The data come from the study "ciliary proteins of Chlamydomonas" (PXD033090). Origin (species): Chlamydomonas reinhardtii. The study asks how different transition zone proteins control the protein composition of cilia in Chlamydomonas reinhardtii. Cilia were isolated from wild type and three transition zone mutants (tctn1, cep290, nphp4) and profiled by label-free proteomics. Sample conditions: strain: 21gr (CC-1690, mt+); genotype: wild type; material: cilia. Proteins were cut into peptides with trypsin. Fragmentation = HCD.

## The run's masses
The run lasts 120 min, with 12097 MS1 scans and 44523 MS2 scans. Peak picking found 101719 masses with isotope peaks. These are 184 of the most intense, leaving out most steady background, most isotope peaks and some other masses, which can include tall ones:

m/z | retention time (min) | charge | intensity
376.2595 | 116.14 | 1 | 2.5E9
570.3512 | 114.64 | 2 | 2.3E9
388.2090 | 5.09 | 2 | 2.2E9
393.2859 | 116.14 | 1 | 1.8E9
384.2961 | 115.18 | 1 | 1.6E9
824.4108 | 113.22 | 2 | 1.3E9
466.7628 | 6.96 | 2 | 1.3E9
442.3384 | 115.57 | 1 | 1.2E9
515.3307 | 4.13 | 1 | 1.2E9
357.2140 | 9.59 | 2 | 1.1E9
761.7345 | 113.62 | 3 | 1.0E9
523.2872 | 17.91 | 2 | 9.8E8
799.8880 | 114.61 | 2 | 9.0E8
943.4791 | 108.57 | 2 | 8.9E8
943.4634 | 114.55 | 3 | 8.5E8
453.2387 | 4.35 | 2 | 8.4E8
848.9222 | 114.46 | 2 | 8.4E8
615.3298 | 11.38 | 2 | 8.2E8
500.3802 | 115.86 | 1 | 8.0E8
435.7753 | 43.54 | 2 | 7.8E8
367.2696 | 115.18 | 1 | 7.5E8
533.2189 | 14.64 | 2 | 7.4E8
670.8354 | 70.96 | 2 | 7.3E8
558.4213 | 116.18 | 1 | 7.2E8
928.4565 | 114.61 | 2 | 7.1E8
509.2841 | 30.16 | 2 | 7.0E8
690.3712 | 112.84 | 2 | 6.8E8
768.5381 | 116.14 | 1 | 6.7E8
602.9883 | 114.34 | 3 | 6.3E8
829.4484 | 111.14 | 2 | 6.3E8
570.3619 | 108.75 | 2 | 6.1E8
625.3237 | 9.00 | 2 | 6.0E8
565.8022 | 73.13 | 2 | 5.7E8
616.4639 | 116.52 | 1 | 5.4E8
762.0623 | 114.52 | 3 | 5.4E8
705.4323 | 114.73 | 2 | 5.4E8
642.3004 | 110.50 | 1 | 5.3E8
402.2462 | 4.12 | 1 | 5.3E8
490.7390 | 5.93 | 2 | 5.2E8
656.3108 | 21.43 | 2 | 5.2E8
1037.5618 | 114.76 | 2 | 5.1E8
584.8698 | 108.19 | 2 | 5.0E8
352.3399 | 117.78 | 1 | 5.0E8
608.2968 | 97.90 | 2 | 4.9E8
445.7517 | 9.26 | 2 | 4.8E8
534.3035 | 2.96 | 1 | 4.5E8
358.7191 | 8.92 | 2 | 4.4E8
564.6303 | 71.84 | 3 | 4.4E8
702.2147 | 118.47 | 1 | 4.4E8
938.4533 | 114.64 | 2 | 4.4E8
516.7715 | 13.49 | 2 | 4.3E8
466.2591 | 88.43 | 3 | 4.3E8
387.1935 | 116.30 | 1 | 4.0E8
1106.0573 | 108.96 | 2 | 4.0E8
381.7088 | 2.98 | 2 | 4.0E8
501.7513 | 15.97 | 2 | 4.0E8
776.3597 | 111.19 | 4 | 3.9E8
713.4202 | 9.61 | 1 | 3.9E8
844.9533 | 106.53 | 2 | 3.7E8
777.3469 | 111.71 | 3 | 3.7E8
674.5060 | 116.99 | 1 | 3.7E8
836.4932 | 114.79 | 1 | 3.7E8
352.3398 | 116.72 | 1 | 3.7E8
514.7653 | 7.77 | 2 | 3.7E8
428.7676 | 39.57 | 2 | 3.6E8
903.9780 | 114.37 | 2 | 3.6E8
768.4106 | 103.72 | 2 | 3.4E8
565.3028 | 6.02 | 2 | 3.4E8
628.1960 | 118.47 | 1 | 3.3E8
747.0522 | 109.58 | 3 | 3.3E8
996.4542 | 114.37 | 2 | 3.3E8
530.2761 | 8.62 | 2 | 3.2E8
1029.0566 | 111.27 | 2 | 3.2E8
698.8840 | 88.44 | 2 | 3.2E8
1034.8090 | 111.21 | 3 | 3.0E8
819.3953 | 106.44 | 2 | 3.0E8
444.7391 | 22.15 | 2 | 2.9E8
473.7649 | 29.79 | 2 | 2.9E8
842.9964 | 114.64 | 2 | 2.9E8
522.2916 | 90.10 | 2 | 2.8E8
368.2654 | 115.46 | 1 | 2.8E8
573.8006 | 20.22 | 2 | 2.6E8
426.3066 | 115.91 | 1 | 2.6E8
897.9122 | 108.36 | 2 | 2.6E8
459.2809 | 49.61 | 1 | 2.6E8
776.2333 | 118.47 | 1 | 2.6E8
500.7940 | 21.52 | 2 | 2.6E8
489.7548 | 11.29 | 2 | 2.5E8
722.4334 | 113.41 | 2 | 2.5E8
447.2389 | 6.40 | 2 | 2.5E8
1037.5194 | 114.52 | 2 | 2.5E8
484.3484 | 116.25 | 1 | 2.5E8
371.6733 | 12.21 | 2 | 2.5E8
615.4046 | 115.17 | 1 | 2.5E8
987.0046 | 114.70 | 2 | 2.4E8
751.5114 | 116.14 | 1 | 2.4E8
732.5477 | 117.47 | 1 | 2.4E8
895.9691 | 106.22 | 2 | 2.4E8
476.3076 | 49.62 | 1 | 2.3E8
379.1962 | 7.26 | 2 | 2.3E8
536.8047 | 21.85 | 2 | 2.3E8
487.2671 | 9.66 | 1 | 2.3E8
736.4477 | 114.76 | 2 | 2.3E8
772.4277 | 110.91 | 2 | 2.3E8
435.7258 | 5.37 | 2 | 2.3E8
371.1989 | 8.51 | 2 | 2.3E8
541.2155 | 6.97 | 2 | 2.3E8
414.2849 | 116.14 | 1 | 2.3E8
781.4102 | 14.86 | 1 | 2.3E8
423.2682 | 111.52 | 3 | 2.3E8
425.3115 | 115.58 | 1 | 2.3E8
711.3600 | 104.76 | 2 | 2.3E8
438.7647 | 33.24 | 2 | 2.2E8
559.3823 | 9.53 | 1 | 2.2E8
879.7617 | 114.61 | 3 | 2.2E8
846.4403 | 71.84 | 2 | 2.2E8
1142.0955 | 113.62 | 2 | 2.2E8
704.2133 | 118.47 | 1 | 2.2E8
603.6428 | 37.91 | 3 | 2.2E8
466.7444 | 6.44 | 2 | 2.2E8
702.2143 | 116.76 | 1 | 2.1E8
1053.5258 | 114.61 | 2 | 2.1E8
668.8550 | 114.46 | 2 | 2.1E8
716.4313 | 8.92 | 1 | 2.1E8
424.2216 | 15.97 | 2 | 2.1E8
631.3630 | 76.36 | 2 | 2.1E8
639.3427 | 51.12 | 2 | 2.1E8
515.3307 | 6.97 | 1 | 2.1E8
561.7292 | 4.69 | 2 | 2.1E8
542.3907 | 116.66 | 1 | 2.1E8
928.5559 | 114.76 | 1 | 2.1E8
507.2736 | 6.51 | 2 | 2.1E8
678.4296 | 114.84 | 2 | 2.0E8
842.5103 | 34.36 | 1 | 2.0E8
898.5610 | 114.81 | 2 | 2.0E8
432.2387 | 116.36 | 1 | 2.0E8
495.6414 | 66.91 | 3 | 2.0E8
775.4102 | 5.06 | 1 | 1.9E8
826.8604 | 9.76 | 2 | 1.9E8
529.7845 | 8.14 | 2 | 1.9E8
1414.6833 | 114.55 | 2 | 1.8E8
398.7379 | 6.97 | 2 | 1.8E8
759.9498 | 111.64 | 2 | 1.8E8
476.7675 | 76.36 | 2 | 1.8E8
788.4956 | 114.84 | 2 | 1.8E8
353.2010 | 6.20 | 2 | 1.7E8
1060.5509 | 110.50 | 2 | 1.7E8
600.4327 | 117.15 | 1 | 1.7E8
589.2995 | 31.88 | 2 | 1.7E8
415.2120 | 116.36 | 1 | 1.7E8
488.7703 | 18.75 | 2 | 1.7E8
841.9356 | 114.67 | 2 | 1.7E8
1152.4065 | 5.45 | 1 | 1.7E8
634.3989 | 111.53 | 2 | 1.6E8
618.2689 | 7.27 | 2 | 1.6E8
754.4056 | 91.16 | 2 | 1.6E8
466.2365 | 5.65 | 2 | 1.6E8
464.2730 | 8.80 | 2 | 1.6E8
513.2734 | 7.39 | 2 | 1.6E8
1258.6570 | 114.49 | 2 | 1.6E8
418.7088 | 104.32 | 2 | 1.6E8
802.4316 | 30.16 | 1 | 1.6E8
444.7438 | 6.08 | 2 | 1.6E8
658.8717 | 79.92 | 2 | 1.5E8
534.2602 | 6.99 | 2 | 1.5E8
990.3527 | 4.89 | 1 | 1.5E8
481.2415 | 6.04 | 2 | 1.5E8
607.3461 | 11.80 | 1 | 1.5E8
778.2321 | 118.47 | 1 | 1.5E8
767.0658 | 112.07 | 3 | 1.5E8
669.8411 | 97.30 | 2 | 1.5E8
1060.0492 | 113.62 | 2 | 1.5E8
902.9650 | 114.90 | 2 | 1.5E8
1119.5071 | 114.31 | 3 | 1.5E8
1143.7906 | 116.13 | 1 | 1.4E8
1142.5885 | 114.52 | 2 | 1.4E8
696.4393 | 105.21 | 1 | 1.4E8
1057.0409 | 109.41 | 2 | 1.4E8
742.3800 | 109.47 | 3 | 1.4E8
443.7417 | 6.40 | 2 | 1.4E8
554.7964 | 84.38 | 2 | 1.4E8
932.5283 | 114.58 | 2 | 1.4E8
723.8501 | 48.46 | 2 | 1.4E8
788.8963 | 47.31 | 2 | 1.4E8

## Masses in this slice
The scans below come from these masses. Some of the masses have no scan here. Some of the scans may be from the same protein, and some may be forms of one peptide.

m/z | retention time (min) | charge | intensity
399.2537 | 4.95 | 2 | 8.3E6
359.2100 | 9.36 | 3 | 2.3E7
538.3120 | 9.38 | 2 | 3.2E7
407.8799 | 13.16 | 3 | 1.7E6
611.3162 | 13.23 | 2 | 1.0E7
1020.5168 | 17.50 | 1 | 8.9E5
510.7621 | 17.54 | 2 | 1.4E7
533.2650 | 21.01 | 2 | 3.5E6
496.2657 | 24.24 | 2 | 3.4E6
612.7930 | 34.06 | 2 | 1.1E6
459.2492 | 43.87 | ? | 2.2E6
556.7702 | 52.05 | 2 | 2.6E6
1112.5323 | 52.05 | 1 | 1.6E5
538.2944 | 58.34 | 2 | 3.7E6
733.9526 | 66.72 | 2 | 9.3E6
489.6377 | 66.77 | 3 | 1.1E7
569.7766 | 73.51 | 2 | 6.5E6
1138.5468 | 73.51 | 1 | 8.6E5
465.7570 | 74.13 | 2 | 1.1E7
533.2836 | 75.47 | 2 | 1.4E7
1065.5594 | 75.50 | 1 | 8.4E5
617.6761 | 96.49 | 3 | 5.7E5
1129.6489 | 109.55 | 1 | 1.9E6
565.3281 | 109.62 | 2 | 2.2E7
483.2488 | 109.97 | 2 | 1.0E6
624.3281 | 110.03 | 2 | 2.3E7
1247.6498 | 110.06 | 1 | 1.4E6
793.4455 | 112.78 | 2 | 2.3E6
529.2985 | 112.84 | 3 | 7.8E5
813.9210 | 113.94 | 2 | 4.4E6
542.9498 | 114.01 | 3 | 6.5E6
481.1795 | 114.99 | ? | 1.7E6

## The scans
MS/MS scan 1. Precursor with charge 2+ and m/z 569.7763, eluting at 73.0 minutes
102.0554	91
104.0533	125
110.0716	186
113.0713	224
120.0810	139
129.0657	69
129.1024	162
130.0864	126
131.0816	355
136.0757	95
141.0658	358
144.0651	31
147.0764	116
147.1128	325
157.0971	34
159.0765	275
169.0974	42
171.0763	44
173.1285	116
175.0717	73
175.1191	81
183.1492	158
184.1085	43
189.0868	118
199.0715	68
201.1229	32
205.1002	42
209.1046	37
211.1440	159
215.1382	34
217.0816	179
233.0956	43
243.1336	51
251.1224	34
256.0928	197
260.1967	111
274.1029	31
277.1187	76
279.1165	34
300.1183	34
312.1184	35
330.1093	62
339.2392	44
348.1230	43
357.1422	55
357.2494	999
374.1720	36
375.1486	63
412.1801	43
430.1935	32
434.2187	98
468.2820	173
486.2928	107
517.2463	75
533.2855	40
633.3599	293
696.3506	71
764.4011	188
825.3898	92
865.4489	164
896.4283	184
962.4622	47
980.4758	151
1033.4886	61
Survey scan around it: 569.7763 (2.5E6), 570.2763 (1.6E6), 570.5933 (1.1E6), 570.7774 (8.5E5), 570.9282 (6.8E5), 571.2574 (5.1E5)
Peak identities: 147.1128 y1; 260.1967 y2; 357.2494 y3; 486.2928 y4; 633.3599 y5; 764.4011 y6; 865.4489 y7; 980.4758 y8; 159.0765 b2; 274.1029 b3; 375.1486 b4; 129.1024 y1-H2O; 130.0864 y1-NH3; 339.2392 y3-H2O; 468.2820 y4-H2O; 962.4622 y8-H2O; 141.0658 b2-H2O; 256.0928 b3-H2O; 357.1422 b4-H2O; 131.0816 a2; 183.1492 internal PL-CO; 189.0868 internal TD-CO; 199.0715 internal TD-H2O; 205.1002 internal TM-CO; 211.1440 internal PL; 217.0816 internal TD; 233.0956 internal TM; 251.1224 internal MF-CO; 277.1187 internal FE; 279.1165 internal MF; 330.1093 internal DTM-H2O; 348.1230 internal DTM; 374.1720 internal FEP; 102.0554 immonium E; 104.0533 immonium M; 120.0810 immonium F
Peptide: GTDTMFEPLK [0.99]
Looks chimeric with: SSLEEMHAEYVGAMR (3+, m/z 570.59): 175.0717 b2; 175.1191 y1; 434.2187 y4; 533.2855 y5; 696.3506 y6; 825.3898 y7; 896.4283 y8; 1033.4886 y9

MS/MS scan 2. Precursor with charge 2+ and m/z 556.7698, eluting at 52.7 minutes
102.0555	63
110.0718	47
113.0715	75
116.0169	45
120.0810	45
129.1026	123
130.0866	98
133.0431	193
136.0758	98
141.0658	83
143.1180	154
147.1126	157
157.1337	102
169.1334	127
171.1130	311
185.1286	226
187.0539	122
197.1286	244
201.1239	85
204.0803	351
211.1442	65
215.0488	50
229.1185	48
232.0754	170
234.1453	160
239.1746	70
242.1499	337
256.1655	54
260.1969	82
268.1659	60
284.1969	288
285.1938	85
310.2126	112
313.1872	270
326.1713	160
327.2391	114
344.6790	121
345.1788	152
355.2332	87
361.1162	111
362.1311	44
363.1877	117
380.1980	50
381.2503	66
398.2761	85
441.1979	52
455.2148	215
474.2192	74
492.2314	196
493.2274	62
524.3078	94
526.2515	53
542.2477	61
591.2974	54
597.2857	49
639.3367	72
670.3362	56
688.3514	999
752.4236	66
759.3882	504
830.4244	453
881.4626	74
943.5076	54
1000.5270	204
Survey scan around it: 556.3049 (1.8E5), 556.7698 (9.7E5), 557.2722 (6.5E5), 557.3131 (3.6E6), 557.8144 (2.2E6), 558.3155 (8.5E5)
Peak identities: 147.1126 y1; 260.1969 y2; 524.3078 y4; 639.3367 y5; 752.4236 y6; 881.4626 y7; 232.0754 b2; 361.1162 b3; 129.1026 y1-H2O; 130.0866 y1-NH3; 133.0431 a1; 204.0803 a2; 102.0555 immonium E; 136.0758 immonium Y
Peptide: C(+57.02)AEIDTYIK [0.99]
Looks chimeric with: LGLAAPVEESK (2+, m/z 557.31): 171.1130 b2; 234.1453 y2; 284.1969 b3; 355.2332 b4; 363.1877 y3; 492.2314 y4; 591.2974 y5; 688.3514 y6; 759.3882 y7; 830.4244 y8; 943.5076 y9; 1000.5270 y10

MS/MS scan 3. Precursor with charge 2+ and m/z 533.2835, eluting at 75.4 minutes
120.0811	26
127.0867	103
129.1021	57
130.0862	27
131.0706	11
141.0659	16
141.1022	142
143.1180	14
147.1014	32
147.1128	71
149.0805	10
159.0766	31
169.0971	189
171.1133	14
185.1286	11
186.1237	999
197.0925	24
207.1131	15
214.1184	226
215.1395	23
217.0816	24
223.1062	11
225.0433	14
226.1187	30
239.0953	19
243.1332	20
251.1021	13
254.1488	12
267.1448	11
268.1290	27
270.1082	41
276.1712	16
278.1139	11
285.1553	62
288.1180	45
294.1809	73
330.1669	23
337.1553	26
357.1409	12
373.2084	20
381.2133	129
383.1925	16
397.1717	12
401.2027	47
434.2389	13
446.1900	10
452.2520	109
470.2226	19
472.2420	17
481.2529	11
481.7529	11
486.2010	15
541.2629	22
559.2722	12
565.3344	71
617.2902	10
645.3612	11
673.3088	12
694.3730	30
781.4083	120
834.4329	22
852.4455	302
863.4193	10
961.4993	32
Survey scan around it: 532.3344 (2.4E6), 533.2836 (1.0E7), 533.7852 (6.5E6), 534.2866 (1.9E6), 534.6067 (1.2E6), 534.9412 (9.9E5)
Peak identities: 147.1128 y1; 294.1809 y2; 381.2133 y3; 452.2520 y4; 565.3344 y5; 694.3730 y6; 781.4083 y7; 852.4455 y8; 214.1184 b2; 285.1553 b3; 129.1021 y1-H2O; 130.0862 y1-NH3; 276.1712 y2-H2O; 434.2389 y4-H2O; 834.4329 y8-H2O; 197.0925 b2-NH3; 267.1448 b3-H2O; 268.1290 b3-NH3; 186.1237 a2; 141.0659 internal AS-H2O; 143.1180 internal VA-CO; 159.0766 internal AS; 171.1133 internal VA; 185.1286 internal IA; 215.1395 internal EI-CO; 217.0816 internal SE; 243.1332 internal EI; 270.1082 internal ASE-H2O; 288.1180 internal ASE; 330.1669 internal SEI; 401.2027 internal ASEI; 120.0811 immonium F
Peptide: NVASEIASFK [0.99]

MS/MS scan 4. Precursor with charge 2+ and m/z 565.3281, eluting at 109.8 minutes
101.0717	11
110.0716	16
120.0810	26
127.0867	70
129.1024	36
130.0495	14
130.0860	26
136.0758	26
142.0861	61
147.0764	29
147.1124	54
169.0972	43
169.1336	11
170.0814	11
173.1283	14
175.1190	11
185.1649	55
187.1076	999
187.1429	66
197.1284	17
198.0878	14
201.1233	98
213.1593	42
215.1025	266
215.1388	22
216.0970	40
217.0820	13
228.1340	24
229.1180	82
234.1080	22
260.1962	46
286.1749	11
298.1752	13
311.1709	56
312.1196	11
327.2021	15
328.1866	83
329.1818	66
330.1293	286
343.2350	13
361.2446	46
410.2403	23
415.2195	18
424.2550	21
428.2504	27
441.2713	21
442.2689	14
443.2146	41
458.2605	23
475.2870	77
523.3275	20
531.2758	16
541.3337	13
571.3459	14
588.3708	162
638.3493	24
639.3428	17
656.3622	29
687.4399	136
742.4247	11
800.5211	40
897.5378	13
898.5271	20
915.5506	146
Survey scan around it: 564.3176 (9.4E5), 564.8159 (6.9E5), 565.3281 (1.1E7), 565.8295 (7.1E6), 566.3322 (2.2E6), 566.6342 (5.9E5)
Peak identities: 147.1124 y1; 260.1962 y2; 361.2446 y3; 475.2870 y4; 588.3708 y5; 687.4399 y6; 800.5211 y7; 915.5506 y8; 215.1025 b2; 330.1293 b3; 443.2146 b4; 129.1024 y1-H2O; 130.0860 y1-NH3; 343.2350 y3-H2O; 458.2605 y4-NH3; 571.3459 y5-NH3; 286.1749 y5-NH3++; 897.5378 y8-H2O; 898.5271 y8-NH3; 312.1196 b3-H2O; 187.1076 a2; 415.2195 a4; 185.1649 internal LV-CO; 187.1429 internal TI-CO; 197.1284 internal TI-H2O; 198.0878 internal NT-H2O; 201.1233 internal DL-CO; 213.1593 internal LV; 215.1388 internal TI; 216.0970 internal NT; 228.1340 internal LN; 229.1180 internal DL; 311.1709 internal LNT-H2O; 327.2021 internal VLN; 328.1866 internal VDL; 329.1818 internal LNT; 428.2504 internal VLNT; 441.2713 internal DLVL; 442.2689 internal LNTI
Peptide: DVDLVLNTIK [0.99]

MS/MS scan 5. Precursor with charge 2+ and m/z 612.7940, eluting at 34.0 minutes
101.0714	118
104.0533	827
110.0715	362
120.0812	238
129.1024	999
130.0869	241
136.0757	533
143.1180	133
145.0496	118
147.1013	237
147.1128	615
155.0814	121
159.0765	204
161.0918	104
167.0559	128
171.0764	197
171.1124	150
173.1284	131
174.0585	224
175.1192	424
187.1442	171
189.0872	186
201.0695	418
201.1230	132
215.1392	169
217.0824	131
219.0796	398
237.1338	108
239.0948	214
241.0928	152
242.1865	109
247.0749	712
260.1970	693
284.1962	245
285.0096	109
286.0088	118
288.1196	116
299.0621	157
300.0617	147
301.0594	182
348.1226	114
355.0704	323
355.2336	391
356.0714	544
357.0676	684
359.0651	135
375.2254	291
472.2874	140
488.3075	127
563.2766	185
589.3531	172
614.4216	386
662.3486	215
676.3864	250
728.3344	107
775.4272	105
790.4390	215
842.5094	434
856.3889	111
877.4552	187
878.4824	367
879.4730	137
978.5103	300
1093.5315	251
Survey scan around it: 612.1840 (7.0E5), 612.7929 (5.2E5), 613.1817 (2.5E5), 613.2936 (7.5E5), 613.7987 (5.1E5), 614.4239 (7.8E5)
Peak identities: 147.1128 y1; 260.1970 y2; 375.2254 y3; 488.3075 y4; 589.3531 y5; 676.3864 y6; 877.4552 y8; 978.5103 y9; 1093.5315 y10; 247.0749 b2; 348.1226 b3; 129.1024 y1-H2O; 130.0869 y1-NH3; 242.1865 y2-H2O; 219.0796 a2; 104.0533 immonium M
Peptide: MDTSNSTLDLK [0.99]

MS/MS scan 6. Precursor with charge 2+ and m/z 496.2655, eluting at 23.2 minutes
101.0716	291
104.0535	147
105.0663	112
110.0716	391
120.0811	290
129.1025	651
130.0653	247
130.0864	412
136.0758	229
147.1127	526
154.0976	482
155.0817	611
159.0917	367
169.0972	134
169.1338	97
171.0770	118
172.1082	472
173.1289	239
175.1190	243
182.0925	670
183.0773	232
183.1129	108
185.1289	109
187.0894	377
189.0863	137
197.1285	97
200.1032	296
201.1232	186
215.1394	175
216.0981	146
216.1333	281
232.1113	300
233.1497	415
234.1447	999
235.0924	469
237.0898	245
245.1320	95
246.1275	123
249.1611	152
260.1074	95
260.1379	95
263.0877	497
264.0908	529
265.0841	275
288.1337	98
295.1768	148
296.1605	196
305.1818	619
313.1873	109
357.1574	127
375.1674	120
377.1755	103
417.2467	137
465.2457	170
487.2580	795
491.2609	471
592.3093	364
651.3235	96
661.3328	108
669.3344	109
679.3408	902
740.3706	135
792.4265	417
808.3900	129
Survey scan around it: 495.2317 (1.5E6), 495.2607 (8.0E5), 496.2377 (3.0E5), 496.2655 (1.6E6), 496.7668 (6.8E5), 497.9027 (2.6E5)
Peak identities: 147.1127 y1; 234.1447 y2; 305.1818 y3; 491.2609 y4; 592.3093 y5; 679.3408 y6; 792.4265 y7; 200.1032 b2; 313.1873 b3; 129.1025 y1-H2O; 130.0864 y1-NH3; 216.1333 y2-H2O; 661.3328 y6-H2O; 182.0925 b2-H2O; 183.0773 b2-NH3; 295.1768 b3-H2O; 296.1605 b3-NH3; 669.3344 b6-H2O; 740.3706 b7-H2O; 101.0716 a1; 172.1082 a2; 487.2580 p-H2O++; 171.0770 internal ST-H2O; 173.1289 internal LS-CO; 183.1129 internal LS-H2O; 185.1289 internal AL; 189.0863 internal ST; 201.1232 internal LS; 260.1379 internal TW-CO; 288.1337 internal TW; 357.1574 internal STW-H2O; 375.1674 internal STW; 159.0917 immonium W
Peptide: QALSTWASK [0.99]

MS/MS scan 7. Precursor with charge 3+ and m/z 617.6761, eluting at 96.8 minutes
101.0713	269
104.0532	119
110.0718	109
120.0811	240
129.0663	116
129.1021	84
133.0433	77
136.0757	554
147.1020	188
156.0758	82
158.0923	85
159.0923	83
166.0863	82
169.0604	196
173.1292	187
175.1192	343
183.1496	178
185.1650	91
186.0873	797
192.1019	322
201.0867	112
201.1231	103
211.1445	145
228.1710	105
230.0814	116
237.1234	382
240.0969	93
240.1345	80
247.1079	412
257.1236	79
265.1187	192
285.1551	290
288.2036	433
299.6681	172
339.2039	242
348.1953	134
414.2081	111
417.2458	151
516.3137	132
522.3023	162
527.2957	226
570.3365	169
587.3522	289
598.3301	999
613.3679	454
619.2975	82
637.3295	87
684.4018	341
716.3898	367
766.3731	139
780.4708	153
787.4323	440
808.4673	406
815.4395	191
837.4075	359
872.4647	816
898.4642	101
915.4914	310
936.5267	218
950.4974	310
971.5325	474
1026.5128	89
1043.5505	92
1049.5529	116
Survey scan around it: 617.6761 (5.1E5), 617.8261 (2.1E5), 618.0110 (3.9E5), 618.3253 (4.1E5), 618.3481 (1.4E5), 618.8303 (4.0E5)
Peak identities: 175.1192 y1; 288.2036 y2; 417.2458 y3; 516.3137 y4; 587.3522 y5; 716.3898 y6; 787.4323 y7; 915.4914 y8; 1043.5505 y9; 414.2081 b3; 527.2957 b4; 598.3301 b5; 299.6681 b5++; 348.1953 b6++; 808.4673 b7; 936.5267 b8; 158.0923 y1-NH3; 898.4642 y8-NH3; 1026.5128 y9-NH3; 570.3365 a5; 780.4708 a7; 339.2039 internal PLQ; 101.0713 immonium Q
Peptide: REQLAPLQQAEAVEIR [0.99]
Looks chimeric with: GQVLAEDLSFR (2+, m/z 617.83): 186.0873 b2; 285.1551 b3; 522.3023 y4; 637.3295 y5; 766.3731 y6; 837.4075 y7; 950.4974 y8

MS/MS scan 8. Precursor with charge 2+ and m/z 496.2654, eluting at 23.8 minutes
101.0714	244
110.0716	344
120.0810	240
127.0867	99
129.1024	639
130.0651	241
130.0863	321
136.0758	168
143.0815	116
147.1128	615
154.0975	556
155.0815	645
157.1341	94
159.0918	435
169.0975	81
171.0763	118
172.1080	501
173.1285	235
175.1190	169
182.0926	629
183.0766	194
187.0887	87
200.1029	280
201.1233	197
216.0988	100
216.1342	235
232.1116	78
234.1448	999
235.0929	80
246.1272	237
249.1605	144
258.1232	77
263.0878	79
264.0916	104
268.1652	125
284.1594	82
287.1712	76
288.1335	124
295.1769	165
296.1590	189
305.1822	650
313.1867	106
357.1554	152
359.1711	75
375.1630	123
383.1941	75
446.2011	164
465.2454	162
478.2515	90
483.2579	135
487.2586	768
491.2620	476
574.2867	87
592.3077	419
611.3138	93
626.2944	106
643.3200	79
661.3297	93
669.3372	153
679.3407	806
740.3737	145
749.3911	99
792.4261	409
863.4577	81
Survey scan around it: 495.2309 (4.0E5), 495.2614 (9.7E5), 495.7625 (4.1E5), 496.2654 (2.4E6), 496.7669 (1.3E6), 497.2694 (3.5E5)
The same precursor as scan 6. Shared peaks include that scan's b3, y1, y2, y3, y4, y5, y6 and y7.
Peak identities: 147.1128 y1; 234.1448 y2; 305.1822 y3; 491.2620 y4; 592.3077 y5; 679.3407 y6; 792.4261 y7; 863.4577 y8; 200.1029 b2; 313.1867 b3; 129.1024 y1-H2O; 130.0863 y1-NH3; 216.1342 y2-H2O; 287.1712 y3-H2O; 661.3297 y6-H2O; 182.0926 b2-H2O; 183.0766 b2-NH3; 295.1769 b3-H2O; 296.1590 b3-NH3; 383.1941 b4-NH3; 483.2579 b5-H2O; 669.3372 b6-H2O; 740.3737 b7-H2O; 101.0714 a1; 172.1080 a2; 487.2586 p-H2O++; 173.1285 internal LS-CO; 201.1233 internal LS; 258.1232 internal WA; 288.1335 internal TW; 357.1554 internal STW-H2O; 359.1711 internal TWA; 375.1630 internal STW; 446.2011 internal STWA; 159.0918 immonium W
Peptide: QALSTWASK [0.99]

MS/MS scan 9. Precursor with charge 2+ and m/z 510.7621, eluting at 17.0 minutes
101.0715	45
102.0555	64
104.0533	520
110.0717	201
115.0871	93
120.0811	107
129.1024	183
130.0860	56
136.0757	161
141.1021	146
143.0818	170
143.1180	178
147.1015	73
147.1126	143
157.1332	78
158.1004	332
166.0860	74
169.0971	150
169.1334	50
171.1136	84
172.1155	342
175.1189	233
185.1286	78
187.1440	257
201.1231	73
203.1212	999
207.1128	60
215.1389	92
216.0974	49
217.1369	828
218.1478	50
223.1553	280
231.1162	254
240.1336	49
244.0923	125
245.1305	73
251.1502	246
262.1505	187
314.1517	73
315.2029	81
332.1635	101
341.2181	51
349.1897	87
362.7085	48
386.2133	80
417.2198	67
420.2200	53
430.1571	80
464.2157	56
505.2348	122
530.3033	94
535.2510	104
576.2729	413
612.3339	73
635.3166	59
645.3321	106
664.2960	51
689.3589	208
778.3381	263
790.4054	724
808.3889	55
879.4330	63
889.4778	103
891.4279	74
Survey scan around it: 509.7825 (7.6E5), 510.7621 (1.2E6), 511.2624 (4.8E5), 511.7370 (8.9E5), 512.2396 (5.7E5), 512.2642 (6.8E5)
Peak identities: 175.1189 y1; 262.1505 y2; 505.2348 y4; 576.2729 y5; 689.3589 y6; 790.4054 y7; 889.4778 y8; 231.1162 b2; 332.1635 b3; 314.1517 b3-H2O; 203.1212 a2; 102.0555 immonium E; 104.0533 immonium M
Peptide: MVTLANESR [0.99]

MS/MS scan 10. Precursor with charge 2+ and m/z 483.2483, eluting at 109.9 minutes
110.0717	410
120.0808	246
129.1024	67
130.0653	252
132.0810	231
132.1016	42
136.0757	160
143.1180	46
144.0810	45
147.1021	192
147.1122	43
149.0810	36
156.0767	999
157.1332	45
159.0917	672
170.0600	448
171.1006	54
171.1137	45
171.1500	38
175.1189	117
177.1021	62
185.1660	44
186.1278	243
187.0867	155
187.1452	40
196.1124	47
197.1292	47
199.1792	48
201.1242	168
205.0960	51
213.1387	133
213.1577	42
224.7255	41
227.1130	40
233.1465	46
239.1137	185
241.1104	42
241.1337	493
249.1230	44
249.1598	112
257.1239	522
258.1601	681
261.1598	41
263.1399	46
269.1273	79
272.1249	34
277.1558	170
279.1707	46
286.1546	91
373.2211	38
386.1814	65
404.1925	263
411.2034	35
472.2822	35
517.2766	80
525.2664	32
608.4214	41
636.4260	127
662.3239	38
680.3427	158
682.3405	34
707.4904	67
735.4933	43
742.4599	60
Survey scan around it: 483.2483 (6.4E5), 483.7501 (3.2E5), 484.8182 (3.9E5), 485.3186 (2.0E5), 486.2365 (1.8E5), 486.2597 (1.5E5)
Peak identities: 156.0767 y1; 257.1239 y2; 404.1925 y3; 517.2766 y4; 680.3427 y5; 286.1546 b2; 239.1137 y2-H2O; 386.1814 y3-H2O; 662.3239 y5-H2O; 258.1601 a2; 249.1230 internal FT; 249.1598 internal YL-CO; 261.1598 internal LF; 263.1399 internal VY; 277.1558 internal YL; 525.2664 internal YLFT; 110.0717 immonium H; 120.0808 immonium F; 136.0757 immonium Y; 159.0917 immonium W
Peptide: WVYLFTH [0.99]

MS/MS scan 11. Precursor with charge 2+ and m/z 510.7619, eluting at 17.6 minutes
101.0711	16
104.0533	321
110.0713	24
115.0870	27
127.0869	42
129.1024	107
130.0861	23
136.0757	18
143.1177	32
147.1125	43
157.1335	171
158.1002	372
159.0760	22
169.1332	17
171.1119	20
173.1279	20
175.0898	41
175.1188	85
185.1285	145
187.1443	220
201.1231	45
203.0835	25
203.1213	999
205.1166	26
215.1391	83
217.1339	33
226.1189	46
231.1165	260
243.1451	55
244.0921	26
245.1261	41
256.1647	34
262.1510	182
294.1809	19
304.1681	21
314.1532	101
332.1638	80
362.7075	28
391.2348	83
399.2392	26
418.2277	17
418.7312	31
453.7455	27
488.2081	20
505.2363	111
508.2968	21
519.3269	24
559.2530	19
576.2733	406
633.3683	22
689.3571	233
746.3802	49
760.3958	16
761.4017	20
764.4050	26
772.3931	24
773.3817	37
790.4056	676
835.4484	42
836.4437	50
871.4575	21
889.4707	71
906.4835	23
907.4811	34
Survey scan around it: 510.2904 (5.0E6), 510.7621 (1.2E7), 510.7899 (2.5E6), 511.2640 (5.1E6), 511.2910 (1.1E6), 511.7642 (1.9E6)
The same precursor as scan 9. Recurring here: scan 9's b3, y1, y2, y4, y5, y6, y7 and y8.
Peak identities: 175.1188 y1; 262.1510 y2; 505.2363 y4; 576.2733 y5; 689.3571 y6; 790.4056 y7; 889.4707 y8; 231.1165 b2; 332.1638 b3; 245.1261 y2-NH3; 488.2081 y4-NH3; 772.3931 y7-H2O; 773.3817 y7-NH3; 871.4575 y8-H2O; 314.1532 b3-H2O; 203.1213 a2; 304.1681 a3; 157.1335 internal LA-CO; 173.1279 internal VT-CO; 185.1285 internal LA; 187.1443 internal TL-CO; 201.1231 internal VT; 215.1391 internal TL; 244.0921 internal NE; 104.0533 immonium M
Peptide: MVTLANESR [0.99]

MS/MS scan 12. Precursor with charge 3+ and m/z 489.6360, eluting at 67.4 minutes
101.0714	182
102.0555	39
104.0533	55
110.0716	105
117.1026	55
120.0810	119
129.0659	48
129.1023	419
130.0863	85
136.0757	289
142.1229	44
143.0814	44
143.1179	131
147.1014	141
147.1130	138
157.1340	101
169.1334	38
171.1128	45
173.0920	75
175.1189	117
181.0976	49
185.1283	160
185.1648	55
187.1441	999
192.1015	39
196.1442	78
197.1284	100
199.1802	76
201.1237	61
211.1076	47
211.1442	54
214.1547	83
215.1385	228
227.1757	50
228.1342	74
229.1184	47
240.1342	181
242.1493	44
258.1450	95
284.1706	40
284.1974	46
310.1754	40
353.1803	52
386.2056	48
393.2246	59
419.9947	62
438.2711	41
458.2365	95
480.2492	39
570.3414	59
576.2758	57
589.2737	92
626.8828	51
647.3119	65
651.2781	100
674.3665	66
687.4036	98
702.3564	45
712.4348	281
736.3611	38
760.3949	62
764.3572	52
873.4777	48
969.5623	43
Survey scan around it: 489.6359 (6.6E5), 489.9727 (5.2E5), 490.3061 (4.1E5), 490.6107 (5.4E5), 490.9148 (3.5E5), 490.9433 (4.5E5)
Peak identities: 147.1130 y1; 712.4348 y6; 969.5623 y8; 570.3414 y10++; 626.8828 y11++; 215.1385 b2; 129.1023 y1-H2O; 130.0863 y1-NH3; 258.1450 y2-NH3; 386.2056 y3-NH3; 197.1284 b2-H2O; 187.1441 a2; 284.1974 internal LAV; 438.2711 internal PLVQ; 101.0714 immonium Q; 102.0555 immonium E
Peptide: TILAVEKPLVQQK [0.90]

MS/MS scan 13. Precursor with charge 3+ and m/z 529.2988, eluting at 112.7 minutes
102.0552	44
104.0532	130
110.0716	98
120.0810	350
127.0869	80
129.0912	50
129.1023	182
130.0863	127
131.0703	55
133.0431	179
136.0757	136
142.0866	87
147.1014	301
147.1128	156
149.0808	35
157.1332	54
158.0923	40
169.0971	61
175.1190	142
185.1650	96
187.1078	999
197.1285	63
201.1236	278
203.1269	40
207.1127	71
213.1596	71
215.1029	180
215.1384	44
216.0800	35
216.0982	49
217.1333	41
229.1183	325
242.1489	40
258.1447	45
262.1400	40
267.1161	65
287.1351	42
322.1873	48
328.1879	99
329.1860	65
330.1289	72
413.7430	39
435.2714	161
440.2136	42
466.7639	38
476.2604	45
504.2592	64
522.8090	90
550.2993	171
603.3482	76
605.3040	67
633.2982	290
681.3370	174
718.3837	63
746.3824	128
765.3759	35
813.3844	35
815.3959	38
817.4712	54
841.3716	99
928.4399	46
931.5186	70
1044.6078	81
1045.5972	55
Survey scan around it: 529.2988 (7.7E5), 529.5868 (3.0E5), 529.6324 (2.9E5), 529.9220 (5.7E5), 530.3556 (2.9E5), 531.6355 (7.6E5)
Relative to scan 4, this peptide measures about 456.23 Da heavier. Shared peaks include scan 4's b2, b3 and y1. Moved by the same mass: that scan's y3 to 817.4712 (y7 here), y4 to 931.5186 (y8 here), y5 to 1044.6078 (y9 here).
Peak identities: 147.1128 y1; 603.3482 y5; 817.4712 y7; 931.5186 y8; 1044.6078 y9; 522.8090 y9++; 215.1029 b2; 330.1289 b3; 129.1023 y1-H2O; 130.0863 y1-NH3; 187.1078 a2; 328.1879 internal VDL
Peptide: DVDLVLNTIKDNVK [0.99]

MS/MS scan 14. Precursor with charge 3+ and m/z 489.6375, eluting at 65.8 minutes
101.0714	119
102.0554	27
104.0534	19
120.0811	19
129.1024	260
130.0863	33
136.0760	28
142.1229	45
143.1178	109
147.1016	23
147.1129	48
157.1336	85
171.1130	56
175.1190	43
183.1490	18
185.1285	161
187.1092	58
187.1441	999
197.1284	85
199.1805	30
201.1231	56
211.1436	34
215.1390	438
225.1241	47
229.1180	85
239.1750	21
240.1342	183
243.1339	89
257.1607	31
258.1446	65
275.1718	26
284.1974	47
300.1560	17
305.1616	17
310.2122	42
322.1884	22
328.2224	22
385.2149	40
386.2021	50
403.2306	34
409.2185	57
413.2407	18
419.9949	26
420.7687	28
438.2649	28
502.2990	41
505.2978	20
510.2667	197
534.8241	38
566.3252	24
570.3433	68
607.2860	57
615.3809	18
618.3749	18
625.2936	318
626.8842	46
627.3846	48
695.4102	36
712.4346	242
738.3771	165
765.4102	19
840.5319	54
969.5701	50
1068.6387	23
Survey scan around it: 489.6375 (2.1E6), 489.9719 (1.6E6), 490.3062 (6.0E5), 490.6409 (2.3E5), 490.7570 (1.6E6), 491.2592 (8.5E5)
The same precursor as scan 12, but 2 min earlier. Recurring here: that scan's b2, y1, y6, y8, y10++ and y11++.
Peak identities: 147.1129 y1; 275.1718 y2; 403.2306 y3; 502.2990 y4; 615.3809 y5; 712.4346 y6; 840.5319 y7; 420.7687 y7++; 969.5701 y8; 1068.6387 y9; 534.8241 y9++; 570.3433 y10++; 626.8842 y11++; 215.1390 b2; 328.2224 b3; 129.1024 y1-H2O; 130.0863 y1-NH3; 257.1607 y2-H2O; 258.1446 y2-NH3; 386.2021 y3-NH3; 695.4102 y6-NH3; 618.3749 y11-NH3++; 197.1284 b2-H2O; 310.2122 b3-H2O; 187.1441 a2; 143.1178 internal AV-CO; 157.1336 internal LA-CO; 171.1130 internal AV; 183.1490 internal PL-CO; 185.1285 internal LA; 201.1231 internal VE-CO; 211.1436 internal PL; 229.1180 internal VE; 284.1974 internal LAV; 300.1560 internal AVE; 413.2407 internal LAVE; 101.0714 immonium Q; 102.0554 immonium E; 627.3846 y11++ M+1
Peptide: TILAVEKPLVQQK [0.99]

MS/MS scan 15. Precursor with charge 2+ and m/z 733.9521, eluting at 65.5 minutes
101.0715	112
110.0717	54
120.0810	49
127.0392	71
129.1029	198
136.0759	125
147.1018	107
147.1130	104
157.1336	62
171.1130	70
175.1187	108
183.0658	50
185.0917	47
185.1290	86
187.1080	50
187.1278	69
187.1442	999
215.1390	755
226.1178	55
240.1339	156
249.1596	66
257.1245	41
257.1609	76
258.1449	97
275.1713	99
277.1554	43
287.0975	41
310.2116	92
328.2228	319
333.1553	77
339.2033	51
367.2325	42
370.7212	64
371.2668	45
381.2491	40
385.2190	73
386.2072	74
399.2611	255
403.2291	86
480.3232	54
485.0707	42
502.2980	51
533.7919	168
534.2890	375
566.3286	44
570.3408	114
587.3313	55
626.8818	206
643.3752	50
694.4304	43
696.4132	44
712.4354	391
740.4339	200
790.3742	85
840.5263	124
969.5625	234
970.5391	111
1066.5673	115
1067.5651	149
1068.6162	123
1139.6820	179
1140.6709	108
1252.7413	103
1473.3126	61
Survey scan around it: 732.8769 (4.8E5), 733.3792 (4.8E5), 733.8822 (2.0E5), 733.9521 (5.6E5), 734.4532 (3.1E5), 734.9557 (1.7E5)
The same neutral mass as scan 14, in a different charge state and at about the same time. The peaks in common include scan 14's y2, y3, y4, y6, y7, y8, y10++ and y11++.
Peak identities: 147.1130 y1; 275.1713 y2; 403.2291 y3; 502.2980 y4; 712.4354 y6; 840.5263 y7; 969.5625 y8; 1139.6820 y10; 570.3408 y10++; 1252.7413 y11; 626.8818 y11++; 215.1390 b2; 328.2228 b3; 399.2611 b4; 129.1029 y1-H2O; 257.1609 y2-H2O; 258.1449 y2-NH3; 385.2190 y3-H2O; 386.2072 y3-NH3; 310.2116 b3-H2O; 381.2491 b4-H2O; 480.3232 b5-H2O; 187.1442 a2; 371.2668 a4; 157.1336 internal LA-CO; 171.1130 internal AV; 185.1290 internal LA; 257.1245 internal QQ; 566.3286 internal PLVQQ; 101.0715 immonium Q
Peptide: TILAVEKPLVQQK [0.99]

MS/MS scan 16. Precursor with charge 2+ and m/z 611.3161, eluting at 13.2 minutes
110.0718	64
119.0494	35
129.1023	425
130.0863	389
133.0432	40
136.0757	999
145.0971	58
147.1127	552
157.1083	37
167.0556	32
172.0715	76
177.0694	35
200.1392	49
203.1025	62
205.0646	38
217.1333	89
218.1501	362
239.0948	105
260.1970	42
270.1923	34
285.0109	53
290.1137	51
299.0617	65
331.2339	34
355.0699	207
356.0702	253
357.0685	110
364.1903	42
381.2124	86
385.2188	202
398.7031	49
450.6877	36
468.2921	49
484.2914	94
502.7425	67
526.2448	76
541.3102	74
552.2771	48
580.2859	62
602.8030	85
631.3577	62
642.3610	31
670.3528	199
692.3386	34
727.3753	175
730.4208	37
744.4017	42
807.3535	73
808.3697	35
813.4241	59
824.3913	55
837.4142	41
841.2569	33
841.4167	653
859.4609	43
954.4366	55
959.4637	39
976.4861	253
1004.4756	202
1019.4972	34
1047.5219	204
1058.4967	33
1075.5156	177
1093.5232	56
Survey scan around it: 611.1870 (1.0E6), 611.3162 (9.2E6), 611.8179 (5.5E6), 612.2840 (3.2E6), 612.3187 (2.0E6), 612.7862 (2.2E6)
Peak identities: 147.1127 y1; 218.1501 y2; 381.2124 y3; 552.2771 y5; 837.4142 y8; 270.1923 b2; 385.2188 b3; 484.2914 b4; 541.3102 b5; 670.3528 b6; 727.3753 b7; 364.1903 b7++; 841.4167 b8; 1004.4756 b9; 502.7425 b9++; 1075.5156 b10; 129.1023 y1-H2O; 130.0863 y1-NH3; 200.1392 y2-H2O; 824.3913 b8-NH3; 1058.4967 b10-NH3; 642.3610 a6; 813.4241 a8; 976.4861 a9; 1047.5219 a10; 602.8030 p-NH3++; 172.0715 internal GN; 136.0757 immonium Y
Peptide: RLDVGEGNYAK [0.99]

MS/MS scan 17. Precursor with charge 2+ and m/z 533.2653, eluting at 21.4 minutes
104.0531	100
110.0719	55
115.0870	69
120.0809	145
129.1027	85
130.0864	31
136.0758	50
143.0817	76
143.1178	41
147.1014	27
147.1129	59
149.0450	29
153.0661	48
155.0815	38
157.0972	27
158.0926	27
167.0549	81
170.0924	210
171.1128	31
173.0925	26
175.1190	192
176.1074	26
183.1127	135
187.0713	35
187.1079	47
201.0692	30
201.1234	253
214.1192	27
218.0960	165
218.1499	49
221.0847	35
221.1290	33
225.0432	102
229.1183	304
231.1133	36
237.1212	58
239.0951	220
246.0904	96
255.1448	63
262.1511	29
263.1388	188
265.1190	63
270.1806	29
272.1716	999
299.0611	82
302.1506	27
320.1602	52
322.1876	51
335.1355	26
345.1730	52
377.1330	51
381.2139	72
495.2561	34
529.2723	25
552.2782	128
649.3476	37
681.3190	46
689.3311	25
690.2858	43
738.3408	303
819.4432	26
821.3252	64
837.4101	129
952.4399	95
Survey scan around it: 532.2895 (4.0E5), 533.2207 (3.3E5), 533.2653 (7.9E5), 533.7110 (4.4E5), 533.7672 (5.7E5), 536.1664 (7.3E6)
Against scan 16, the neutral mass is about 156.10 Da lighter. Shared peaks include scan 16's y1, y2, y3, y5 and y8. Moved by the same mass: scan 16's b3 to 229.1183 (b2 here).
Peak identities: 147.1129 y1; 218.1499 y2; 381.2139 y3; 495.2561 y4; 552.2782 y5; 681.3190 y6; 738.3408 y7; 837.4101 y8; 952.4399 y9; 229.1183 b2; 129.1027 y1-H2O; 130.0864 y1-NH3; 201.1234 a2; 335.1355 internal GNY; 136.0758 immonium Y
Peptide: LDVGEGNYAK [0.99]

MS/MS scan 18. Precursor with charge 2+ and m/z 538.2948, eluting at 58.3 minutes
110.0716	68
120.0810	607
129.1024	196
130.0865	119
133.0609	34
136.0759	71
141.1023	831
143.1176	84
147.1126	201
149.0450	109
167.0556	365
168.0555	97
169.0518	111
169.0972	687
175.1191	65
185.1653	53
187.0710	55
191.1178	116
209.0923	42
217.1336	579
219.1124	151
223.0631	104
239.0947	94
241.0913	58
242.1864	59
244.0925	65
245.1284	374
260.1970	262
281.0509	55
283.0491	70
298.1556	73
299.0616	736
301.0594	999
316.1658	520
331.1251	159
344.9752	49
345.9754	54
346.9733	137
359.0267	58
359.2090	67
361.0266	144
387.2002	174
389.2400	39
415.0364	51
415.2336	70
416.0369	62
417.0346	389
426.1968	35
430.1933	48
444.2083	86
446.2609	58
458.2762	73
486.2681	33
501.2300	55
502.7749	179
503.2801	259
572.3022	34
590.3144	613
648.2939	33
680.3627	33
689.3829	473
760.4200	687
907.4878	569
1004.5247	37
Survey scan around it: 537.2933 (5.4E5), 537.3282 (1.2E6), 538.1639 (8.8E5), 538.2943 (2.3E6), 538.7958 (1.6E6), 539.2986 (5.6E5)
Peak identities: 147.1126 y1; 260.1970 y2; 389.2400 y3; 446.2609 y4; 503.2801 y5; 590.3144 y6; 689.3829 y7; 760.4200 y8; 907.4878 y9; 502.7749 y10++; 169.0972 b2; 316.1658 b3; 387.2002 b4; 486.2681 b5; 129.1024 y1-H2O; 130.0865 y1-NH3; 242.1864 y2-H2O; 572.3022 y6-H2O; 298.1556 b3-H2O; 141.1023 a2; 359.2090 a4; 458.2762 a5; 187.0710 internal GE; 191.1178 internal FA-CO; 217.1336 internal PF-CO; 219.1124 internal FA; 244.0925 internal GGE; 245.1284 internal PF; 331.1251 internal SGGE; 415.2336 internal PFAV; 120.0810 immonium F
Peptide: APFAVSGGELK [0.99]

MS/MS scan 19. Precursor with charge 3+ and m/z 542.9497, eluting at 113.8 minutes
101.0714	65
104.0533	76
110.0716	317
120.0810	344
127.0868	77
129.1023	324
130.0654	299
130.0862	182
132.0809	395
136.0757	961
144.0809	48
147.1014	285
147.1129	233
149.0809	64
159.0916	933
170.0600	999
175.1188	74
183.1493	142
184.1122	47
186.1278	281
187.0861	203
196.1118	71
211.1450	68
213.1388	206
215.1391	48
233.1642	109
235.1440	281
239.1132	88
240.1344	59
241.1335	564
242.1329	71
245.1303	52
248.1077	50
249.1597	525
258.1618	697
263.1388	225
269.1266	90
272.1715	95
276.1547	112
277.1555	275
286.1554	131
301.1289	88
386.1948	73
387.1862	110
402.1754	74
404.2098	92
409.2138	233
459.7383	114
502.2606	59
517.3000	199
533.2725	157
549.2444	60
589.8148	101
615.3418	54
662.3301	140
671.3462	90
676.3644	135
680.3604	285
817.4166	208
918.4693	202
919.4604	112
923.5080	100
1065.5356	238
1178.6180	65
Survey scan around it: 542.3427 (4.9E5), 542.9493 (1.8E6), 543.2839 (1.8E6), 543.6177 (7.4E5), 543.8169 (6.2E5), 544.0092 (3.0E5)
Compared with scan 10, this peptide measures about 661.35 Da heavier. Shared peaks include that scan's b2. Moved by the same mass: that scan's y1 to 817.4166 (y6 here), y2 to 918.4693 (y7 here), y3 to 1065.5356 (y8 here), y4 to 1178.6180 (y9 here).
Peak identities: 147.1129 y1; 276.1547 y2; 404.2098 y3; 517.3000 y4; 680.3604 y5; 817.4166 y6; 409.2138 y6++; 918.4693 y7; 459.7383 y7++; 1065.5356 y8; 533.2725 y8++; 1178.6180 y9; 589.8148 y9++; 671.3462 y10++; 286.1554 b2; 129.1023 y1-H2O; 130.0862 y1-NH3; 387.1862 y3-NH3; 258.1618 a2; 235.1440 internal VY-CO; 239.1132 internal TH; 249.1597 internal YL-CO; 263.1388 internal VY; 277.1555 internal YL; 301.1289 internal HY; 402.1754 internal THY; 549.2444 internal FTHY; 101.0714 immonium Q; 110.0716 immonium H; 120.0810 immonium F; 136.0757 immonium Y; 159.0916 immonium W
Peptide: WVYLFTHYLQEK [0.99]

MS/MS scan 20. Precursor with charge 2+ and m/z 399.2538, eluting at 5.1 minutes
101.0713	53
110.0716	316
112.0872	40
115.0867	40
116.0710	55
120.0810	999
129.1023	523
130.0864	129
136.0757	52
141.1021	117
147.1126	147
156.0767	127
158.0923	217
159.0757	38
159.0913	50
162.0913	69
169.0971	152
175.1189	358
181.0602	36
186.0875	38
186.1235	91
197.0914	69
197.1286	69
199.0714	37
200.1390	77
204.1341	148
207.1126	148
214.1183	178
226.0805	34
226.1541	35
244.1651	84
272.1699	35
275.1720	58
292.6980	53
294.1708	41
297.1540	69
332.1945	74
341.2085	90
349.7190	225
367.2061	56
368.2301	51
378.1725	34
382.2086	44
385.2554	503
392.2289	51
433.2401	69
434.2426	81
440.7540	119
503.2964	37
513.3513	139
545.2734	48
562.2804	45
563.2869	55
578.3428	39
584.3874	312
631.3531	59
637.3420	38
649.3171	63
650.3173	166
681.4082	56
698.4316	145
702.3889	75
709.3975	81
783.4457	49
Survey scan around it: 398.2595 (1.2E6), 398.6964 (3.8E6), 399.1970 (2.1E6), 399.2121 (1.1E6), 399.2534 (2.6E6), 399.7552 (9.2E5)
Peak identities: 175.1189 y1; 385.2554 y3; 513.3513 y4; 584.3874 y5; 292.6980 y5++; 698.4316 y6; 349.7190 y6++; 214.1183 b2; 158.0923 y1-NH3; 368.2301 y3-NH3; 681.4082 y6-NH3; 341.2085 y6-NH3++; 197.0914 b2-NH3; 186.1235 a2; 112.0872 immonium R-NH3
Peptide: VNAKPLR [0.90]

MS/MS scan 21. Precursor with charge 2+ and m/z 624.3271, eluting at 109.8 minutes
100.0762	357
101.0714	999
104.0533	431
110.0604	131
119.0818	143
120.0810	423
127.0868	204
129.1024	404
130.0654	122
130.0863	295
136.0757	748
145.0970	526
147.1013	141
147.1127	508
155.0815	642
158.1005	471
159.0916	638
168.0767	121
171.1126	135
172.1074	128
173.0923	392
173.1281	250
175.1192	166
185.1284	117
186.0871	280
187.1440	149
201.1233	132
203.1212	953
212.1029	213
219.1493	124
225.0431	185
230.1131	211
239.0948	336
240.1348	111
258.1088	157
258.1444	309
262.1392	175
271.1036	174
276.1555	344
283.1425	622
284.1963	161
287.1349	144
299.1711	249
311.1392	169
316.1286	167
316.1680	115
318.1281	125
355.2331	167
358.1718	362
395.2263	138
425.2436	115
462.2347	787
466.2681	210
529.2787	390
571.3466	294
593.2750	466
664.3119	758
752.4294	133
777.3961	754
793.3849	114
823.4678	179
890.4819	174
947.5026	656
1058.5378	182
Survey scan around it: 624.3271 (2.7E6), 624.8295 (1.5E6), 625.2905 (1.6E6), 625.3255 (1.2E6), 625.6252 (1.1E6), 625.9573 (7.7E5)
Peak identities: 147.1127 y1; 276.1555 y2; 462.2347 y3; 593.2750 y4; 664.3119 y5; 777.3961 y6; 890.4819 y7; 947.5026 y8; 173.0923 b2; 358.1718 b4; 129.1024 y1-H2O; 130.0863 y1-NH3; 258.1444 y2-H2O; 1058.5378 y9-NH3; 529.2787 y9-H2O++; 155.0815 b2-H2O; 283.1425 b3-H2O; 145.0970 a2; 171.1126 internal GI; 185.1284 internal LA; 186.0871 internal QG; 212.1029 internal TQ-H2O; 230.1131 internal TQ; 284.1963 internal GIL; 287.1349 internal TQG; 299.1711 internal QGI; 316.1286 internal WE; 316.1680 internal LAM; 318.1281 internal MW; 355.2331 internal GILA; 101.0714 immonium Q; 104.0533 immonium M; 159.0916 immonium W
Peptide: ATQGILAMWEK [0.99]

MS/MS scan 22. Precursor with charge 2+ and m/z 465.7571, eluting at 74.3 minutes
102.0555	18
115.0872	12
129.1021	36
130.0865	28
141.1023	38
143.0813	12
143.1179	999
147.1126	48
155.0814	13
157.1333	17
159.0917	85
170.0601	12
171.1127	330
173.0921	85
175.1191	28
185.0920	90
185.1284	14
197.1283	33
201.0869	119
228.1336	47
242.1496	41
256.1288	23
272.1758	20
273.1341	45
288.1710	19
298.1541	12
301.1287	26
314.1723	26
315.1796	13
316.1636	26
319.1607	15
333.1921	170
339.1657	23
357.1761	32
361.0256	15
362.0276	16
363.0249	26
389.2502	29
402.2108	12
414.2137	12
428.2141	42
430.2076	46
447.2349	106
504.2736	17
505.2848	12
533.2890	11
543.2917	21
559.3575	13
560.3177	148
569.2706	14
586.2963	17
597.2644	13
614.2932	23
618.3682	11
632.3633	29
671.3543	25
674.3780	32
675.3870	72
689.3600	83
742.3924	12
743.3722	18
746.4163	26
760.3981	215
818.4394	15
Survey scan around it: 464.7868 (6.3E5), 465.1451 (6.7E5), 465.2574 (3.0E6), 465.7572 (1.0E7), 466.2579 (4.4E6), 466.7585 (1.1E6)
Peak identities: 147.1126 y1; 333.1921 y2; 447.2349 y3; 560.3177 y4; 689.3600 y5; 760.3981 y6; 171.1127 b2; 242.1496 b3; 129.1021 y1-H2O; 130.0865 y1-NH3; 315.1796 y2-H2O; 316.1636 y2-NH3; 430.2076 y3-NH3; 543.2917 y4-NH3; 671.3543 y5-H2O; 742.3924 y6-H2O; 743.3722 y6-NH3; 143.1179 a2; 157.1333 internal LA-CO; 173.0921 internal AE-CO; 185.1284 internal LA; 201.0869 internal AE; 228.1336 internal LN; 273.1341 internal NW-CO; 301.1287 internal NW; 314.1723 internal LAE; 339.1657 internal ELN-H2O; 357.1761 internal ELN; 414.2137 internal LNW; 428.2141 internal AELN; 102.0555 immonium E; 159.0917 immonium W
Peptide: GLAELNWK [0.99]

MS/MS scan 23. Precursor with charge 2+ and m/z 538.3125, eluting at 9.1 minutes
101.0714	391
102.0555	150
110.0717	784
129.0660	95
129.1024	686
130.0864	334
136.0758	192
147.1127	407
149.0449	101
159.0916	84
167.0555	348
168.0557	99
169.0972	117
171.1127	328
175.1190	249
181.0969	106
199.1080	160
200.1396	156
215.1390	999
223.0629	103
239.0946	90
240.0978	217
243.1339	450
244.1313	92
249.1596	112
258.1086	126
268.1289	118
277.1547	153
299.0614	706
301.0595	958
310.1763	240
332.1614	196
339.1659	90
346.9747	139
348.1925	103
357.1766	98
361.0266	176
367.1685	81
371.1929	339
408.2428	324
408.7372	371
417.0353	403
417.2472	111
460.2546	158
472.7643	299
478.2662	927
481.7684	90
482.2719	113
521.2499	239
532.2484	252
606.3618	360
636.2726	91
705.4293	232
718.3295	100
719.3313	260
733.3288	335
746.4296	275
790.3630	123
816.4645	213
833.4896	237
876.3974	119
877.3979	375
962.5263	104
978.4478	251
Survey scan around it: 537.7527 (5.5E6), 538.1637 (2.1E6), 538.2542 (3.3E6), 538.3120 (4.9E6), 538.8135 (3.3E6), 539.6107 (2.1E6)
Peak identities: 147.1127 y1; 310.1763 y2; 478.2662 y4; 606.3618 y5; 705.4293 y6; 833.4896 y7; 417.2472 y7++; 962.5263 y8; 481.7684 y8++; 243.1339 b2; 371.1929 b3; 129.1024 y1-H2O; 130.0864 y1-NH3; 460.2546 y4-H2O; 816.4645 y7-NH3; 408.7372 y7-NH3++; 472.7643 y8-H2O++; 215.1390 a2; 332.1614 internal PAY; 339.1659 internal EQV-H2O; 357.1766 internal EQV; 101.0714 immonium Q; 102.0555 immonium E; 136.0758 immonium Y
Peptide: LEQVKPAYK [0.99]

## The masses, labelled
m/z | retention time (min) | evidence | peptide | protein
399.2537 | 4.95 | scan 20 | VNAKPLR | ODA4
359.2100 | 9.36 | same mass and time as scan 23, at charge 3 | LEQVKPAYK | ODA4
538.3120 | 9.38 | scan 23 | LEQVKPAYK | ODA4
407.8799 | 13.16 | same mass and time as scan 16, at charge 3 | RLDVGEGNYAK | ODA4
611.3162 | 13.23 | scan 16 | RLDVGEGNYAK | ODA4
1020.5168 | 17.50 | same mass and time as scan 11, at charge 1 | MVTLANESR | ODA4
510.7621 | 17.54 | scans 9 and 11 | MVTLANESR | ODA4
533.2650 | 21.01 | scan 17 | LDVGEGNYAK | ODA4
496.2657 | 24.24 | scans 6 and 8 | QALSTWASK | ODA4
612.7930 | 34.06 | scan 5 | MDTSNSTLDLK | ODA4
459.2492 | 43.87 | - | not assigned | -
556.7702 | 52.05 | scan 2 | C(+57.02)AEIDTYIK | ODA4
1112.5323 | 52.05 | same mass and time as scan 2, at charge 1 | C(+57.02)AEIDTYIK | ODA4
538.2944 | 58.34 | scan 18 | APFAVSGGELK | ODA4
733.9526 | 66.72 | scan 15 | TILAVEKPLVQQK | ODA4
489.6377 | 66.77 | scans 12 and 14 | TILAVEKPLVQQK | ODA4
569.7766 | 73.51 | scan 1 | GTDTMFEPLK | ODA4
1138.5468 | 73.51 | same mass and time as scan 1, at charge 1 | GTDTMFEPLK | ODA4
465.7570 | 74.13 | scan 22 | GLAELNWK | ODA4
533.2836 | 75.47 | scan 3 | NVASEIASFK | ODA4
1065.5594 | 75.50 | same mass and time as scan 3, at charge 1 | NVASEIASFK | ODA4
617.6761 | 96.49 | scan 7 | REQLAPLQQAEAVEIR | ODA4
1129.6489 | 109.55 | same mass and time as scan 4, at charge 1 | DVDLVLNTIK | ODA4
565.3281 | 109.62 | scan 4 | DVDLVLNTIK | ODA4
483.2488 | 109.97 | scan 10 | WVYLFTH | ODA4
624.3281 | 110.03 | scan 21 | ATQGILAMWEK | ODA4
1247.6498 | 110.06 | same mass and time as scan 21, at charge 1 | ATQGILAMWEK | ODA4
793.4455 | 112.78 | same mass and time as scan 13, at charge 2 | DVDLVLNTIKDNVK | ODA4
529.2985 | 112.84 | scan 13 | DVDLVLNTIKDNVK | ODA4
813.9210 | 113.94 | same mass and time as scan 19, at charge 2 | WVYLFTHYLQEK | ODA4
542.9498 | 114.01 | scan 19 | WVYLFTHYLQEK | ODA4
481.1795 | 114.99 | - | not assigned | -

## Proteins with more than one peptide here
- Scans 1, 2, 3, 4, 5, 6, 7, 8, 9, 10, 11, 12, 13, 14, 15, 16, 17, 18, 19, 20, 21, 22 and 23: 19 peptides of Dynein beta chain, flagellar outer arm (ODA4, Q39565). These scans cover residues 760-772, 783-799, 807-831, 980-990, 1007-1015, 1071-1080, 1090-1117, 1129-1139, 1192-1201, 1240-1255 and 1276-1295 of its 4568 residues.